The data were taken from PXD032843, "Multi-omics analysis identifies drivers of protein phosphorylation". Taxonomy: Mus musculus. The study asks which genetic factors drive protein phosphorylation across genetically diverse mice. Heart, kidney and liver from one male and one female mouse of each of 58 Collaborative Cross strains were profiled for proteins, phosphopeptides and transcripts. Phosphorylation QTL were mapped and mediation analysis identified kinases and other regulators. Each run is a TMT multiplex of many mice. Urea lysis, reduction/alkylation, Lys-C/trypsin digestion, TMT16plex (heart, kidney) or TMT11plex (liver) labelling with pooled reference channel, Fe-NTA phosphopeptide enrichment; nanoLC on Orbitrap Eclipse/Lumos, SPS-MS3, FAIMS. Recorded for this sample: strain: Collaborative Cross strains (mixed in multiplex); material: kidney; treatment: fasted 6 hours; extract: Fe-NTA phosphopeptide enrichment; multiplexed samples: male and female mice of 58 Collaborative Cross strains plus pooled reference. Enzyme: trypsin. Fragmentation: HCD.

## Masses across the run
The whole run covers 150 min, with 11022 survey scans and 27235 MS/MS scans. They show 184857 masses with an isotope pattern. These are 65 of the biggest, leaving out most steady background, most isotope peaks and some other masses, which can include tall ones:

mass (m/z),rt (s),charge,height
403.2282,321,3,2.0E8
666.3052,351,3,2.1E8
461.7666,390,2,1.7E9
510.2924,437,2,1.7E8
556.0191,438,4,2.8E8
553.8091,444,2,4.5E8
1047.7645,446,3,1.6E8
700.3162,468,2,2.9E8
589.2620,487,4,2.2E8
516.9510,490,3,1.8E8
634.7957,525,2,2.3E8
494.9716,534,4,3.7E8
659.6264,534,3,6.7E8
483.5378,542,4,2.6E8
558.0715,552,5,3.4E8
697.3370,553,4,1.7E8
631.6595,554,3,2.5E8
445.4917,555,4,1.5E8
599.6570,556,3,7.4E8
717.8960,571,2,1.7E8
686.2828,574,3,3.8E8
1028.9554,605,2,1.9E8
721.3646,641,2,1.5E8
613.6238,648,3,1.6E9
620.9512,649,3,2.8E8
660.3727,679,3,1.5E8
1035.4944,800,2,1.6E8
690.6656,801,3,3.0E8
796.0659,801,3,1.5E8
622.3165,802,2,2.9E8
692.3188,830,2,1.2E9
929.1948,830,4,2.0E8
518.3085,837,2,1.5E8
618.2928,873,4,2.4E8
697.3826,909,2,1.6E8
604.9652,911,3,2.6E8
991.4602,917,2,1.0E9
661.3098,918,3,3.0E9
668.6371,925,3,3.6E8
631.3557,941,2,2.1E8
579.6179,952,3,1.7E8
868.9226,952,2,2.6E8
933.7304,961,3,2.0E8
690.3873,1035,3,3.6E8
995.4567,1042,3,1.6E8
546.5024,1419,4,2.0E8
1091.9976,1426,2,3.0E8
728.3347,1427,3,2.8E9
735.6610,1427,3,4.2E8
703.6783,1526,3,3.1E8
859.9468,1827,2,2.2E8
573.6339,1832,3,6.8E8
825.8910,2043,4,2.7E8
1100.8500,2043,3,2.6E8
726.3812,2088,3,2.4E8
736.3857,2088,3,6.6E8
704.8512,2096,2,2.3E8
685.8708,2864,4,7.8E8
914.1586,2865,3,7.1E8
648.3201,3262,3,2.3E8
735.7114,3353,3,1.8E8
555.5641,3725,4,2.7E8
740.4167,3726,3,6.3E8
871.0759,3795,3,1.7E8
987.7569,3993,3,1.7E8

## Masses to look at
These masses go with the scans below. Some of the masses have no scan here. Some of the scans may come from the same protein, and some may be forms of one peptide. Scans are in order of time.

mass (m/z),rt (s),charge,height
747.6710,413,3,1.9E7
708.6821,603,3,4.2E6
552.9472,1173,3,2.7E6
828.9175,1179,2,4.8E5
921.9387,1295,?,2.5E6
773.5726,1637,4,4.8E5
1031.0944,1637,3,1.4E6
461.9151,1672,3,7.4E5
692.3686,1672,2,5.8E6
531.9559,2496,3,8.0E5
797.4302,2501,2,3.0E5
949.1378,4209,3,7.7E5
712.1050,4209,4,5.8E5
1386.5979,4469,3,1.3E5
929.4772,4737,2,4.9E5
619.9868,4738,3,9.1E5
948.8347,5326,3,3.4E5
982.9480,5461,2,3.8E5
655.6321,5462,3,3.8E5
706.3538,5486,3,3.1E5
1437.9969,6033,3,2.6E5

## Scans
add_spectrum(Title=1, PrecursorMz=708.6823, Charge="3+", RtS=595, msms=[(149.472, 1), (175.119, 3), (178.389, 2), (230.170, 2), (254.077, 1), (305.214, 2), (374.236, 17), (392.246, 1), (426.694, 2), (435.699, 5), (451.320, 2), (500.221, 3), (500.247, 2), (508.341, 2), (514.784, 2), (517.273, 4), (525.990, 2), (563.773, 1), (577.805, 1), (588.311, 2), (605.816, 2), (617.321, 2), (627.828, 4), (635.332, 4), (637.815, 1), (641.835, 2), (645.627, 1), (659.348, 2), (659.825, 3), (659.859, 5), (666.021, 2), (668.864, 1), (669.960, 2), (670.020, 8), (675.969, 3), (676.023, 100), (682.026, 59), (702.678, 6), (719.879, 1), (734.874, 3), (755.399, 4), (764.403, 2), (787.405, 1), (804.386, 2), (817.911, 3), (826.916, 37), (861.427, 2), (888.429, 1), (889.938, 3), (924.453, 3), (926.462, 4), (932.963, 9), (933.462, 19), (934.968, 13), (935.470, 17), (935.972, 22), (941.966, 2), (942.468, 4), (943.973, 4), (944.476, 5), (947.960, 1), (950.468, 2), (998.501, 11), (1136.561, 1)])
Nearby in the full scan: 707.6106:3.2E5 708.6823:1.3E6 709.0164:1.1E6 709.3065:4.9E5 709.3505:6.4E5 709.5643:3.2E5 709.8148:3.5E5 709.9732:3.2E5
Fragment ions: y1 175.119 | intact tag 305.214 | y5-NH3 500.247 | b6-H3PO4 2+ 514.784 | y5 517.273 | b6 2+ 563.773 | y11 2+ 577.805 | y6 588.311 | y12 2+ 641.835 | y7 659.348 | precursor-H3PO4 3+ 676.023 | precursor-H2O 3+ 702.678 | b10-H3PO4 2+ 719.879 | y13 2+ 734.874 | b11-H3PO4 2+ 755.399 | y8 787.405 | b11 2+ 804.386 | y15-H2O 2+ 817.911 | y15 2+ 826.916 | y10 998.501
Possible peptides: {"[+304.2071]-S[+79.9663]PSWQRPNQAAPSTGR": 0.75, "[+304.2071]-SPS[+79.9663]WQRPNQAAPSTGR": 0.25}
These differ only in where the modification sits.
Protein: PDZ and LIM domain protein 5 (Pdlim5, Q8CI51)

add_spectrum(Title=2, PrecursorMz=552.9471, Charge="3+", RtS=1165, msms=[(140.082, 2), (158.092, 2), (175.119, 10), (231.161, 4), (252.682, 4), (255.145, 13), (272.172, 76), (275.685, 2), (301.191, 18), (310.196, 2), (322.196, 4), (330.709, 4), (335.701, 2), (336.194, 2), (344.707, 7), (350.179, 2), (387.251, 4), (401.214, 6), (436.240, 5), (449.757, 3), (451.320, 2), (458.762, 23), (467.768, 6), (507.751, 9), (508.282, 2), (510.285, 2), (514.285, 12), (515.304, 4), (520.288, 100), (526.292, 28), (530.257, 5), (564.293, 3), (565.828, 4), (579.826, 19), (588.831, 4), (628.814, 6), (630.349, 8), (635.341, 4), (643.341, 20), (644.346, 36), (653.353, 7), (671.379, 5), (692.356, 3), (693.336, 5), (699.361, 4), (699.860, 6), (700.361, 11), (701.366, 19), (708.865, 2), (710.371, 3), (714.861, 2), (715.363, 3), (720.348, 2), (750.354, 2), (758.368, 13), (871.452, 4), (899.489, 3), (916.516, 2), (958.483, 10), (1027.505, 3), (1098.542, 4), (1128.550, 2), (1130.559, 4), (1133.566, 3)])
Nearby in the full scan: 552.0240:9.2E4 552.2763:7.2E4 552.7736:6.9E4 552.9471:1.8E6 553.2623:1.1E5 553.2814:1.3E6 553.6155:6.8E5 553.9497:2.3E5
Fragment ions: y1-NH3 158.092 | y1 175.119 | b1 2+ 231.161 | y2-NH3 255.145 | y2 272.172 | b3-H3PO4 2+ 301.191 | b4-H3PO4 2+ 344.707 | b3 2+ 350.179 | y3 401.214 | b6-H3PO4 2+ 458.762 | b6 2+ 507.751 | b7-H3PO4 2+ 515.304 | precursor-H3PO4 3+ 520.288 | y4 530.257 | b7 2+ 564.293 | b8-H3PO4 2+ 579.826 | b8 2+ 628.814 | y5 643.341 | b9-H3PO4 2+ 644.346 | b9 2+ 693.336 | y6 758.368 | y7 871.452 | b6-H3PO4 916.516 | y8 958.483 | y9-H3PO4 1027.505 | y10-H3PO4 1098.542
Possible peptides: {"[+304.2071]-RAS[+79.9663]SLDLEEPR": 0.98}
Protein: SH3 domain and tetratricopeptide repeats 1 (Sh3tc1, G3X9F6)

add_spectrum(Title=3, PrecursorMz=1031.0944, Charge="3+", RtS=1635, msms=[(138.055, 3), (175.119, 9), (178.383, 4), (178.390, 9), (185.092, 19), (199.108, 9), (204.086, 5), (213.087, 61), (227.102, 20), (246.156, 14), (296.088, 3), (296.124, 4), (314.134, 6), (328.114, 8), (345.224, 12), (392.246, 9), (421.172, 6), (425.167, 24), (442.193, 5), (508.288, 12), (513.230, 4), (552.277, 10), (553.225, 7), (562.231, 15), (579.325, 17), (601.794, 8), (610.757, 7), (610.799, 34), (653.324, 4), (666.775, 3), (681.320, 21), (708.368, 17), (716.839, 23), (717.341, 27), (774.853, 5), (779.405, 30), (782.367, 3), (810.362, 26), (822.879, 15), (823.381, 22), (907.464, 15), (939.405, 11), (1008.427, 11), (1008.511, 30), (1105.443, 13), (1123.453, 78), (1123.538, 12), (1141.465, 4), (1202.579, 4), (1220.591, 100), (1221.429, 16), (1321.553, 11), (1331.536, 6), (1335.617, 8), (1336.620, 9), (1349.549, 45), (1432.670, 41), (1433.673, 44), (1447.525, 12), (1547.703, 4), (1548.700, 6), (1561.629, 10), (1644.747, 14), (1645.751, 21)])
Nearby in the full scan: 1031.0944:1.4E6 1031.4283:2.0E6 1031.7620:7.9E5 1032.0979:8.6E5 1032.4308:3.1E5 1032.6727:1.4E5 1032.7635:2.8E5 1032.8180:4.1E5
Fragment ions: y1 175.119 | int DP-CO 185.092 | int PE-CO 199.108 | int DP 213.087 | int PE 227.102 | y2 246.156 | int PDT-H2O 296.124 | int PDT 314.134 | int DPD 328.114 | y3 345.224 | b1 392.246 | int PDPD 425.167 | int PDTQ 442.193 | y4 508.288 | int PDTQA 513.230 | b2 552.277 | y5 579.325 | y11-H2O 2+ 601.794 | y11 2+ 610.799 | a3 653.324 | b3 681.320 | y6 708.368 | y13 2+ 716.839 | y13 2+ isotope 717.341 | y7 779.405 | a4 782.367 | b4 810.362 | y15 2+ 822.879 | y15 2+ isotope 823.381 | y8 907.464 | b5 939.405 | b6-H3PO4 1008.427 | y9 1008.511 | b7-H3PO4 1123.453 | y10 1123.538 | y20 2+ 1141.465 | y11-H2O 1202.579 | y11 1220.591 | b7 1221.429 | y12 1335.617 | y12 isotope 1336.620 | b9-H3PO4 1349.549 | y13 1432.670 | y13 isotope 1433.673 | b9 1447.525 | y14 1547.703 | y14 isotope 1548.700 | b11-H3PO4 1561.629 | y15 1644.747 | y15 isotope 1645.751
Possible peptides: {"[+304.2071]-SC[+57.0215]EEES[+79.9663]DPEPDPDPDTQAEAYVAR": 0.99}
Protein: F-box/WD repeat-containing protein 9 (Fbxw9, F8VPX2)

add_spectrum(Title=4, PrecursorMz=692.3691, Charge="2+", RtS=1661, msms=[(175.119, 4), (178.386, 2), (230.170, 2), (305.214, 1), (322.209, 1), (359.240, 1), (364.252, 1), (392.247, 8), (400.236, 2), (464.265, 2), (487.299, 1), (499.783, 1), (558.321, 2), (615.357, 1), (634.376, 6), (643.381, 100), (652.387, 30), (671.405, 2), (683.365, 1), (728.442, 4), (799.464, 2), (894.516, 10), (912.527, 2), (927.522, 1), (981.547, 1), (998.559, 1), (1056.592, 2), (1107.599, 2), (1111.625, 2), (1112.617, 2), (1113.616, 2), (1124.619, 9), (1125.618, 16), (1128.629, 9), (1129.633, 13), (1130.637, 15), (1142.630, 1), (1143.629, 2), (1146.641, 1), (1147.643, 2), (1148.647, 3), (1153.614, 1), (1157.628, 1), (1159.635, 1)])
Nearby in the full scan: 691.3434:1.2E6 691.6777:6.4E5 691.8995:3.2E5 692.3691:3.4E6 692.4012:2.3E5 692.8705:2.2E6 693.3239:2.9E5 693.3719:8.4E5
Fragment ions: y1 175.119 | intact tag 305.214 | y3 359.240 | a1 364.252 | b1 392.247 | y4 487.299 | b3-H3PO4 558.321 | y5 615.357 | precursor-H3PO4 2+ 643.381 | b4-H3PO4 671.405 | precursor-H2O 2+ 683.365 | y6 728.442 | b5-H3PO4 799.464 | y8-H3PO4 894.516 | b6-H3PO4 927.522 | b7-H3PO4 998.559
Possible peptides: {"[+304.2071]-SPS[+79.9663]LQQALR": 0.50, "[+304.2071]-S[+79.9663]PSLQQALR": 0.45}
These differ only in where the modification sits.
Protein: SH3 domain and tetratricopeptide repeats 1 (Sh3tc1, G3X9F6)

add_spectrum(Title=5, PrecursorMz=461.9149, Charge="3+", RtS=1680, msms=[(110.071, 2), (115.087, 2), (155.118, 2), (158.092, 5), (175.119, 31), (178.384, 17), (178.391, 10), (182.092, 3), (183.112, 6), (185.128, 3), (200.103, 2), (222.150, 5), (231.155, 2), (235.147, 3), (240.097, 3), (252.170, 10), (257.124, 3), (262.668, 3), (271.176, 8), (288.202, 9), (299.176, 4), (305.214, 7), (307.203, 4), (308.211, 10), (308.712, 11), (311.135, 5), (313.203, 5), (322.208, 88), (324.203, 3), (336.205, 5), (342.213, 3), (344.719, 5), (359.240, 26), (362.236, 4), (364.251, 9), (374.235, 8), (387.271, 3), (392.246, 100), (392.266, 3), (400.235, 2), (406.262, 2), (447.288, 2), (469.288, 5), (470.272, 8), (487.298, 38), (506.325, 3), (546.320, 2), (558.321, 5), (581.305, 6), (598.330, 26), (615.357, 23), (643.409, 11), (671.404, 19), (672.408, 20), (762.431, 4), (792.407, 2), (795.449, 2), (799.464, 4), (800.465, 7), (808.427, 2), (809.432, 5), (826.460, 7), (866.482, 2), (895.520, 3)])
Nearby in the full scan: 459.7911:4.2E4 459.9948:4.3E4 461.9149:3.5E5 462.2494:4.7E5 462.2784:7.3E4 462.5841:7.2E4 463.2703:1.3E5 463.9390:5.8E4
Fragment ions: y1-NH3 158.092 | y1 175.119 | int AL 185.128 | int QA 200.103 | int QQ 257.124 | y2-NH3 271.176 | y2 288.202 | intact tag 305.214 | y3-NH3 342.213 | y3 359.240 | a1 364.251 | b1 392.246 | y4-H2O 469.288 | y4-NH3 470.272 | y4 487.298 | b3-H3PO4 558.321 | y5-NH3 598.330 | y5 615.357 | b4-H3PO4 671.404 | b5-H3PO4 799.464
Possible peptides: {"[+304.2071]-SPS[+79.9663]LQQALR": 0.95}
Protein: SH3 domain and tetratricopeptide repeats 1 (Sh3tc1, G3X9F6)

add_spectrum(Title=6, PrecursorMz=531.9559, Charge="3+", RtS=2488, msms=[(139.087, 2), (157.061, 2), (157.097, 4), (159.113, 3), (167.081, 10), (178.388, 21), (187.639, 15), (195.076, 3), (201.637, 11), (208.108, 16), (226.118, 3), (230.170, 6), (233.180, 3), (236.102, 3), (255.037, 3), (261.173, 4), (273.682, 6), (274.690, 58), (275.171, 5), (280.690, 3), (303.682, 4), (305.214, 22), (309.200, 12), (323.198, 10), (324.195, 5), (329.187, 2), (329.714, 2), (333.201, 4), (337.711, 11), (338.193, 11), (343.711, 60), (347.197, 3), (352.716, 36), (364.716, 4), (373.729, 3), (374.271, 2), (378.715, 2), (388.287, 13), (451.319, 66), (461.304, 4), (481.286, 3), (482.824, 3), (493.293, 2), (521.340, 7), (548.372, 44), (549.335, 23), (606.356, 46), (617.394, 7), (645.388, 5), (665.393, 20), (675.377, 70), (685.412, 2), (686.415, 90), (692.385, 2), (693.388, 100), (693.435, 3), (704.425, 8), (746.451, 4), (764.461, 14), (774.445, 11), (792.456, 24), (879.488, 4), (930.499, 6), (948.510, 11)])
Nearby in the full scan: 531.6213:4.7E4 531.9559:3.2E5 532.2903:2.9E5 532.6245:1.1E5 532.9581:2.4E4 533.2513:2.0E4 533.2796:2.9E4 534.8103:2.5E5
Fragment ions: int SS[+79.9663] 255.037 | y2 2+ 274.690 | intact tag 305.214 | y3-H3PO4 2+ 309.200 | y4-H3PO4 2+ 352.716 | a1 374.271 | y1 451.319 | a2 521.340 | y2 548.372 | b2 549.335 | b3 606.356 | y3-H3PO4 617.394 | a4 665.393 | b4-H2O 675.377 | b4 693.388 | y4-H3PO4 704.425 | a5 764.461 | b5-H2O 774.445 | b5 792.456 | b6 879.488 | b7-H3PO4 948.510
Possible peptides: {"[+304.2071]-PFGSVSS[+79.9663]PK[+304.2071]": 0.99}
Protein: PDZ and LIM domain protein 5 (Pdlim5, Q8CI51)

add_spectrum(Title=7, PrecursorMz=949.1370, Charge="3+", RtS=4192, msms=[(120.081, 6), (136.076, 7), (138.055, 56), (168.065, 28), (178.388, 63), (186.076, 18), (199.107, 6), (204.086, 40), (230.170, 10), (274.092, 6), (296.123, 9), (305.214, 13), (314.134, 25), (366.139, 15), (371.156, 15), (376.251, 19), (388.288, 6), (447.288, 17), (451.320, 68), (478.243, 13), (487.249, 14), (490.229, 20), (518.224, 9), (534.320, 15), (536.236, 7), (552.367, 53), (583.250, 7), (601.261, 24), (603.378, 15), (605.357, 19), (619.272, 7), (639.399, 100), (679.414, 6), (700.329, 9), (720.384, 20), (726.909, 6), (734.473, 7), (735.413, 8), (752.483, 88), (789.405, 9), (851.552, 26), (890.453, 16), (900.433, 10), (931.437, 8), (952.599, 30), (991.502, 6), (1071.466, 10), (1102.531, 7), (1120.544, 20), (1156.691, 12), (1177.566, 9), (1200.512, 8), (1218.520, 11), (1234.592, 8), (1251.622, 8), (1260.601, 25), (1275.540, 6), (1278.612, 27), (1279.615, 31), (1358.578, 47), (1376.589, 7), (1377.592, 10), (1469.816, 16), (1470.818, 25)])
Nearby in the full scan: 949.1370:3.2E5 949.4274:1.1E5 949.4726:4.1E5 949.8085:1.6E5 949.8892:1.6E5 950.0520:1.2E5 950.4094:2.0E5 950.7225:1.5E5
Fragment ions: immonium F 120.081 | int TP 199.107 | int PTD-H2O 296.123 | intact tag 305.214 | int PTD 314.134 | int PTDG 371.156 | b1 376.251 | b2 447.288 | y1 451.320 | int PTDGF 518.224 | b3 534.320 | y2 552.367 | b4 605.357 | int PTDGFT 619.272 | y3 639.399 | b5 720.384 | y4-H2O 734.473 | y11 2+ 735.413 | y4 752.483 | b6-H3PO4 789.405 | y5 851.552 | b7-H3PO4 890.453 | y6 952.599 | b8-H3PO4 991.502 | b8-H2O 1071.466 | b9-H3PO4 1120.544 | y8 1156.691 | b10-H3PO4 1177.566 | b9-H2O 1200.512 | b9 1218.520 | b10 1275.540 | b11-H3PO4 1278.612 | b11-H3PO4 isotope 1279.615 | b11-H2O 1358.578 | b11 1376.589 | b11 isotope 1377.592 | y11 1469.816 | y11 isotope 1470.818
Possible peptides: {"[+304.2071]-AASADS[+79.9663]TTEGTPTDGFTVLSTK[+304.2071]": 0.90, "[+304.2071]-AASADST[+79.9663]TEGTPTDGFTVLSTK[+304.2071]": 0.10}
These differ only in where the modification sits.
Protein: Core histone macro-H2A.1 (Macroh2a1, Q9QZQ8)

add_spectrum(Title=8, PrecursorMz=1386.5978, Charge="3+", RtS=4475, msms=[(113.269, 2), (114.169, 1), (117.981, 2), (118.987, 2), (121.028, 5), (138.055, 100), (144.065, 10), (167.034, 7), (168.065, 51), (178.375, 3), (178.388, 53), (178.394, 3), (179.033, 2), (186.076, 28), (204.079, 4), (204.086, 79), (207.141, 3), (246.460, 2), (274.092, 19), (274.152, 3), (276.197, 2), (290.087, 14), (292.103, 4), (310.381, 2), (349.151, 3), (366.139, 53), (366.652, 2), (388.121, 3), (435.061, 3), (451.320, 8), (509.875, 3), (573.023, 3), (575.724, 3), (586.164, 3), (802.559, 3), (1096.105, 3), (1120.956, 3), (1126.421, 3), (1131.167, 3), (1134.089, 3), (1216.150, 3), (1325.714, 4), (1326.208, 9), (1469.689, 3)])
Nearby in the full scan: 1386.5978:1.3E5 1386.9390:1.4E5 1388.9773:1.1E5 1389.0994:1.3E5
Fragment ions: none
Possible peptides: unknown

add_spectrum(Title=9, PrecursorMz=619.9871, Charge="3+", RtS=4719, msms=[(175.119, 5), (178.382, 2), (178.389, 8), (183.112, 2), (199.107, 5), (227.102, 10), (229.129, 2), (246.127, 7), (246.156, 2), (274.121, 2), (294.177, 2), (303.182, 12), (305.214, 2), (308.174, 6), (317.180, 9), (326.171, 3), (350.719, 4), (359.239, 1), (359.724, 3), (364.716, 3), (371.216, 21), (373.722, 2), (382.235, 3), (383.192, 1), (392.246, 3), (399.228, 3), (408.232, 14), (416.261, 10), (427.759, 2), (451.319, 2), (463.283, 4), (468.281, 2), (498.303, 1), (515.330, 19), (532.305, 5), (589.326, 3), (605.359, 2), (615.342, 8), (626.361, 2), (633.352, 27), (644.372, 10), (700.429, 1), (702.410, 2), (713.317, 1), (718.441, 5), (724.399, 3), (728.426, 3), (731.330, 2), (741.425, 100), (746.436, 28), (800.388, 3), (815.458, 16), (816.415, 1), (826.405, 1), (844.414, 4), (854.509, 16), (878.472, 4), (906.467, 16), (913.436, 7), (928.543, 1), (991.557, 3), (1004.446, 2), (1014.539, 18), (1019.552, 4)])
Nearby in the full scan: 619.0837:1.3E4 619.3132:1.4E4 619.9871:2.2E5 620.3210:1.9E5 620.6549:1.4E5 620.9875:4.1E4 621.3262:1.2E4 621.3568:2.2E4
Fragment ions: y1 175.119 | int PE-CO 199.107 | int PE 227.102 | y2-NH3 229.129 | int LC[+57.0215]-CO 246.127 | y2 246.156 | int LC[+57.0215] 274.121 | intact tag 305.214 | int PEV 326.171 | y3 359.239 | y7 2+ 371.216 | int PEVG 383.192 | b1 392.246 | int EVGL 399.228 | y4 416.261 | y8 2+ 427.759 | b2 463.283 | y5-NH3 498.303 | y5 515.330 | b3-H3PO4 532.305 | y6-H2O 626.361 | b4-H3PO4 633.352 | y6 644.372 | b4-H2O 713.317 | y7-NH3 724.399 | b4 731.330 | y7 741.425 | b5-H3PO4 746.436 | a5 816.415 | b5-H2O 826.405 | b5 844.414 | y8 854.509 | b6-H3PO4 906.467 | b6 1004.446 | y9 1014.539 | b7-H3PO4 1019.552
Possible peptides: {"[+304.2071]-SAS[+79.9663]TLC[+57.0215]LPEVGLAR": 0.95}
Protein: Rhophilin-2 (Rhpn2, Q8BWR8)

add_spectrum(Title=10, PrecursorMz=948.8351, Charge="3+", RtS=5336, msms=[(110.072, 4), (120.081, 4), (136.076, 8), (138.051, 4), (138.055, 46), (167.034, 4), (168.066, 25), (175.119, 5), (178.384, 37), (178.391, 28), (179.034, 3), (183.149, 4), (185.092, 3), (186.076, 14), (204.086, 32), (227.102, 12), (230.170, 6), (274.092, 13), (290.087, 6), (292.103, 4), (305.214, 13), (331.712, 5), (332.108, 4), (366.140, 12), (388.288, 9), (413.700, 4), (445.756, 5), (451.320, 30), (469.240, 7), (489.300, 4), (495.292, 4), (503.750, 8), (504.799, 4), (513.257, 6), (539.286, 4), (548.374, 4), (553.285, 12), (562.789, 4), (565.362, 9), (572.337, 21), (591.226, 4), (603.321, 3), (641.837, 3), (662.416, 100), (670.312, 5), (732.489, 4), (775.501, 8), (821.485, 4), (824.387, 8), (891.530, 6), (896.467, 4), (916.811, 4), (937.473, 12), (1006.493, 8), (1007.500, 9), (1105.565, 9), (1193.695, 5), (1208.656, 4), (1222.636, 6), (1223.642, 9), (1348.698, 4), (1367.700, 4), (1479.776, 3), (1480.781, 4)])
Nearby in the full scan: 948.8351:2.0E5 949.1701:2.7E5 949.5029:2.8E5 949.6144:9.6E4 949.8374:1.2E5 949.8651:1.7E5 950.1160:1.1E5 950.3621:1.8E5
Fragment ions: intact tag 305.214 | y3 2+ 331.712 | int SED 332.108 | y1 451.320 | b2 489.300 | y2 565.362 | b3-H3PO4 572.337 | y3 662.416 | b3 670.312 | y4 775.501 | b5 824.387 | b6 937.473 | b7-H2O 1006.493 | b7-H2O isotope 1007.500 | b8-H2O 1105.565 | b9 1222.636 | b9 isotope 1223.642 | b12 1479.776 | b12 isotope 1480.781
Possible peptides: {"[+304.2071]-PST[+79.9663]PGLSVVSGISATSEDIPNK[+304.2071]": 0.90, "[+304.2071]-PS[+79.9663]TPGLSVVSGISATSEDIPNK[+304.2071]": 0.05}
These differ only in where the modification sits.
Protein: GTPase-activating protein and VPS9 domain-containing protein 1 (Gapvd1, Q6PAR5)

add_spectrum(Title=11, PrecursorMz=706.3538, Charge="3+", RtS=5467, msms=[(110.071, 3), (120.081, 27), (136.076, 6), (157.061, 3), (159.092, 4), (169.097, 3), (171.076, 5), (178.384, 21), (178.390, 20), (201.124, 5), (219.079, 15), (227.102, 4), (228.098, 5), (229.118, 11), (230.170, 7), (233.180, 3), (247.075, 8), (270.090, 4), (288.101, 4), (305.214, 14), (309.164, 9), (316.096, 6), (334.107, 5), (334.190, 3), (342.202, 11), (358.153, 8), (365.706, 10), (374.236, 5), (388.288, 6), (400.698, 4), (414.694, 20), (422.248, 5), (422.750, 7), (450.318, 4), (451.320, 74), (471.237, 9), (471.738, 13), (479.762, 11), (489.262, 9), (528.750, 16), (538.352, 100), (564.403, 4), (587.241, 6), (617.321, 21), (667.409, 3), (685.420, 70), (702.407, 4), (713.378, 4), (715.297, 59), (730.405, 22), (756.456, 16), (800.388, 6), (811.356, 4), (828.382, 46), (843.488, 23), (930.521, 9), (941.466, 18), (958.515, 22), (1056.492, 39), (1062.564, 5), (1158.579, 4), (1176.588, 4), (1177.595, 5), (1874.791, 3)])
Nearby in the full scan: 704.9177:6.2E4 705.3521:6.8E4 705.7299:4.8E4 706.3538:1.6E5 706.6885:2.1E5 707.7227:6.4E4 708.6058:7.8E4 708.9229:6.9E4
Fragment ions: immonium F 120.081 | int LD-CO 201.124 | int MS 219.079 | int LD 229.118 | int DM 247.075 | intact tag 305.214 | int DMS-H2O 316.096 | int DMS 334.107 | int LLD 342.202 | y5 2+ 422.248 | y1 451.320 | b2-H3PO4 489.262 | y2 538.352 | b2 587.241 | b3-H3PO4 617.321 | y3-H2O 667.409 | y3 685.420 | b3 715.297 | b4-H3PO4 730.405 | y4 756.456 | a4 800.388 | b4-NH3 811.356 | b4 828.382 | y5 843.488 | y6 930.521 | b5 941.466 | b6-H3PO4 958.515 | b6 1056.492 | y8-H2O 1158.579 | y8 1176.588 | y8 isotope 1177.595
Possible peptides: {"[+304.2071]-S[+79.9663]DQLLDMSSAFSK[+304.2071]": 0.99}
Protein: Vesicle-associated membrane protein 5 (Vamp5, Q9Z2P8)

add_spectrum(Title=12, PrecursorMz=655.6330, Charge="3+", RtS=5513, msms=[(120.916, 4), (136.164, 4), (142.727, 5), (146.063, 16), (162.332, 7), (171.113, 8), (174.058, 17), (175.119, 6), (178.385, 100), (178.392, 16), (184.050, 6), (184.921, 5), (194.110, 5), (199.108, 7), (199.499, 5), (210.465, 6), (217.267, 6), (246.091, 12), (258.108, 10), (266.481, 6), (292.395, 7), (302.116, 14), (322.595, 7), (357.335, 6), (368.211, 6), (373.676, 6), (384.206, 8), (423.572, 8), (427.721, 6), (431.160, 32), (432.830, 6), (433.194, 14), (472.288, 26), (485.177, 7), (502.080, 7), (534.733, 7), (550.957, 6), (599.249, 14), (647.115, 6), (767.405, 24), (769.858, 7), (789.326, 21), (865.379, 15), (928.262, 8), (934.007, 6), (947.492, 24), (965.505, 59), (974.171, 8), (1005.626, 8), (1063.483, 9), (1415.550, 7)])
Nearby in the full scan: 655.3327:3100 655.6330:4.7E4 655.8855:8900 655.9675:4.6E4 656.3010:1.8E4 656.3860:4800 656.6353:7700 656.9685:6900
Fragment ions: a1 146.063 | int PT-CO 171.113 | b1 174.058 | y1 175.119 | int PT 199.108 | int MN 246.091 | int QE 258.108 | b2 302.116 | y7-H3PO4 2+ 384.206 | b3 431.160 | y7 2+ 433.194 | y4 472.288 | y7-H3PO4 767.405 | b6 789.326 | y7 865.379 | y9-H3PO4 965.505 | y9 1063.483
Possible peptides: {"[+42.0106]-MQEMNLLPTPES[+79.9663]PVTR": 0.99}
Protein: 26S proteasome regulatory subunit 6A (Psmc3, O88685)

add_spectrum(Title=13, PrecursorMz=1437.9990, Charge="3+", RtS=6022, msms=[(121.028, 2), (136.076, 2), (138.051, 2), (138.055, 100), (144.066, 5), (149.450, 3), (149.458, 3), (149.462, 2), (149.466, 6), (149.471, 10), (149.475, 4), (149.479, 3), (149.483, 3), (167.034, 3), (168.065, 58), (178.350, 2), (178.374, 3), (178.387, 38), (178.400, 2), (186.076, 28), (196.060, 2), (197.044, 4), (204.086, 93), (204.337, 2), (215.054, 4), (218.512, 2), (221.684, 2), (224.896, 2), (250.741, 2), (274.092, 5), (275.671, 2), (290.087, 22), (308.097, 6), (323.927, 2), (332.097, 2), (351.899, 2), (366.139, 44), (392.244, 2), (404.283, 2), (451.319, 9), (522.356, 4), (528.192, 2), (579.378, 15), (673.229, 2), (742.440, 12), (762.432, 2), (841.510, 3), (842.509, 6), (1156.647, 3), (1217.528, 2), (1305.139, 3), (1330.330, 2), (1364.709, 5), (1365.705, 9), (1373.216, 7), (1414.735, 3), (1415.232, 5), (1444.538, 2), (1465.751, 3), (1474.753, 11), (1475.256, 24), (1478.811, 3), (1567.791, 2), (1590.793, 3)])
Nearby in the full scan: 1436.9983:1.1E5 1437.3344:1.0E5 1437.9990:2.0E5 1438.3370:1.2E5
Fragment ions: none
Possible peptides: unknown

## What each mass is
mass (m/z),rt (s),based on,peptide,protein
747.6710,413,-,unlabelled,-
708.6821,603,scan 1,[+304.2071]-S[+79.9663]PSWQRPNQAAPSTGR (site uncertain),Pdlim5
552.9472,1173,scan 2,[+304.2071]-RAS[+79.9663]SLDLEEPR,Sh3tc1
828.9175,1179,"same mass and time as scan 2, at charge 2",[+304.2071]-RAS[+79.9663]SLDLEEPR,Sh3tc1
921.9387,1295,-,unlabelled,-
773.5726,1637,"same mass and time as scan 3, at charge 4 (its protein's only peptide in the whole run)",[+304.2071]-SC[+57.0215]EEES[+79.9663]DPEPDPDPDTQAEAYVAR,Fbxw9 (rests on one peptide)
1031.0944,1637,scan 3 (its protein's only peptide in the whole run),[+304.2071]-SC[+57.0215]EEES[+79.9663]DPEPDPDPDTQAEAYVAR,Fbxw9 (rests on one peptide)
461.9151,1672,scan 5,[+304.2071]-SPS[+79.9663]LQQALR,Sh3tc1
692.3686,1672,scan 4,[+304.2071]-SPS[+79.9663]LQQALR (site uncertain),Sh3tc1
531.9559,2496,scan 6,[+304.2071]-PFGSVSS[+79.9663]PK[+304.2071],Pdlim5
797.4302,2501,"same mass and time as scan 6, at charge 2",[+304.2071]-PFGSVSS[+79.9663]PK[+304.2071],Pdlim5
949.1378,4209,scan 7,[+304.2071]-AASADS[+79.9663]TTEGTPTDGFTVLSTK[+304.2071] (site uncertain),Macroh2a1
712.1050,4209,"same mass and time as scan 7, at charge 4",[+304.2071]-AASADS[+79.9663]TTEGTPTDGFTVLSTK[+304.2071] (site uncertain),Macroh2a1
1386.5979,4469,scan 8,unlabelled,-
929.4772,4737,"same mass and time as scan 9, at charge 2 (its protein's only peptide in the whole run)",[+304.2071]-SAS[+79.9663]TLC[+57.0215]LPEVGLAR,Rhpn2 (rests on one peptide)
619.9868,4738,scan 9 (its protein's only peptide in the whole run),[+304.2071]-SAS[+79.9663]TLC[+57.0215]LPEVGLAR,Rhpn2 (rests on one peptide)
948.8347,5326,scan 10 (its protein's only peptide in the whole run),[+304.2071]-PST[+79.9663]PGLSVVSGISATSEDIPNK[+304.2071] (site uncertain),Gapvd1 (rests on one peptide)
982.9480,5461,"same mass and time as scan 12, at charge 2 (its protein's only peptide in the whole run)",[+42.0106]-MQEMNLLPTPES[+79.9663]PVTR,Psmc3 (rests on one peptide)
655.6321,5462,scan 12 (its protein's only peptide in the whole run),[+42.0106]-MQEMNLLPTPES[+79.9663]PVTR,Psmc3 (rests on one peptide)
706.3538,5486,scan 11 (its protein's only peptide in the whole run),[+304.2071]-S[+79.9663]DQLLDMSSAFSK[+304.2071],Vamp5 (rests on one peptide)
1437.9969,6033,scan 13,unlabelled,-

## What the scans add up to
- Scans 1 and 6: 2 peptides of PDZ and LIM domain protein 5 (Pdlim5, Q8CI51). These scans cover residues 131-139 and 359-374 of its 591 residues.
- Scans 2, 4 and 5: 2 peptides of SH3 domain and tetratricopeptide repeats 1 (Sh3tc1, G3X9F6). These scans cover residues 103-111 and 479-489 of its 1346 residues.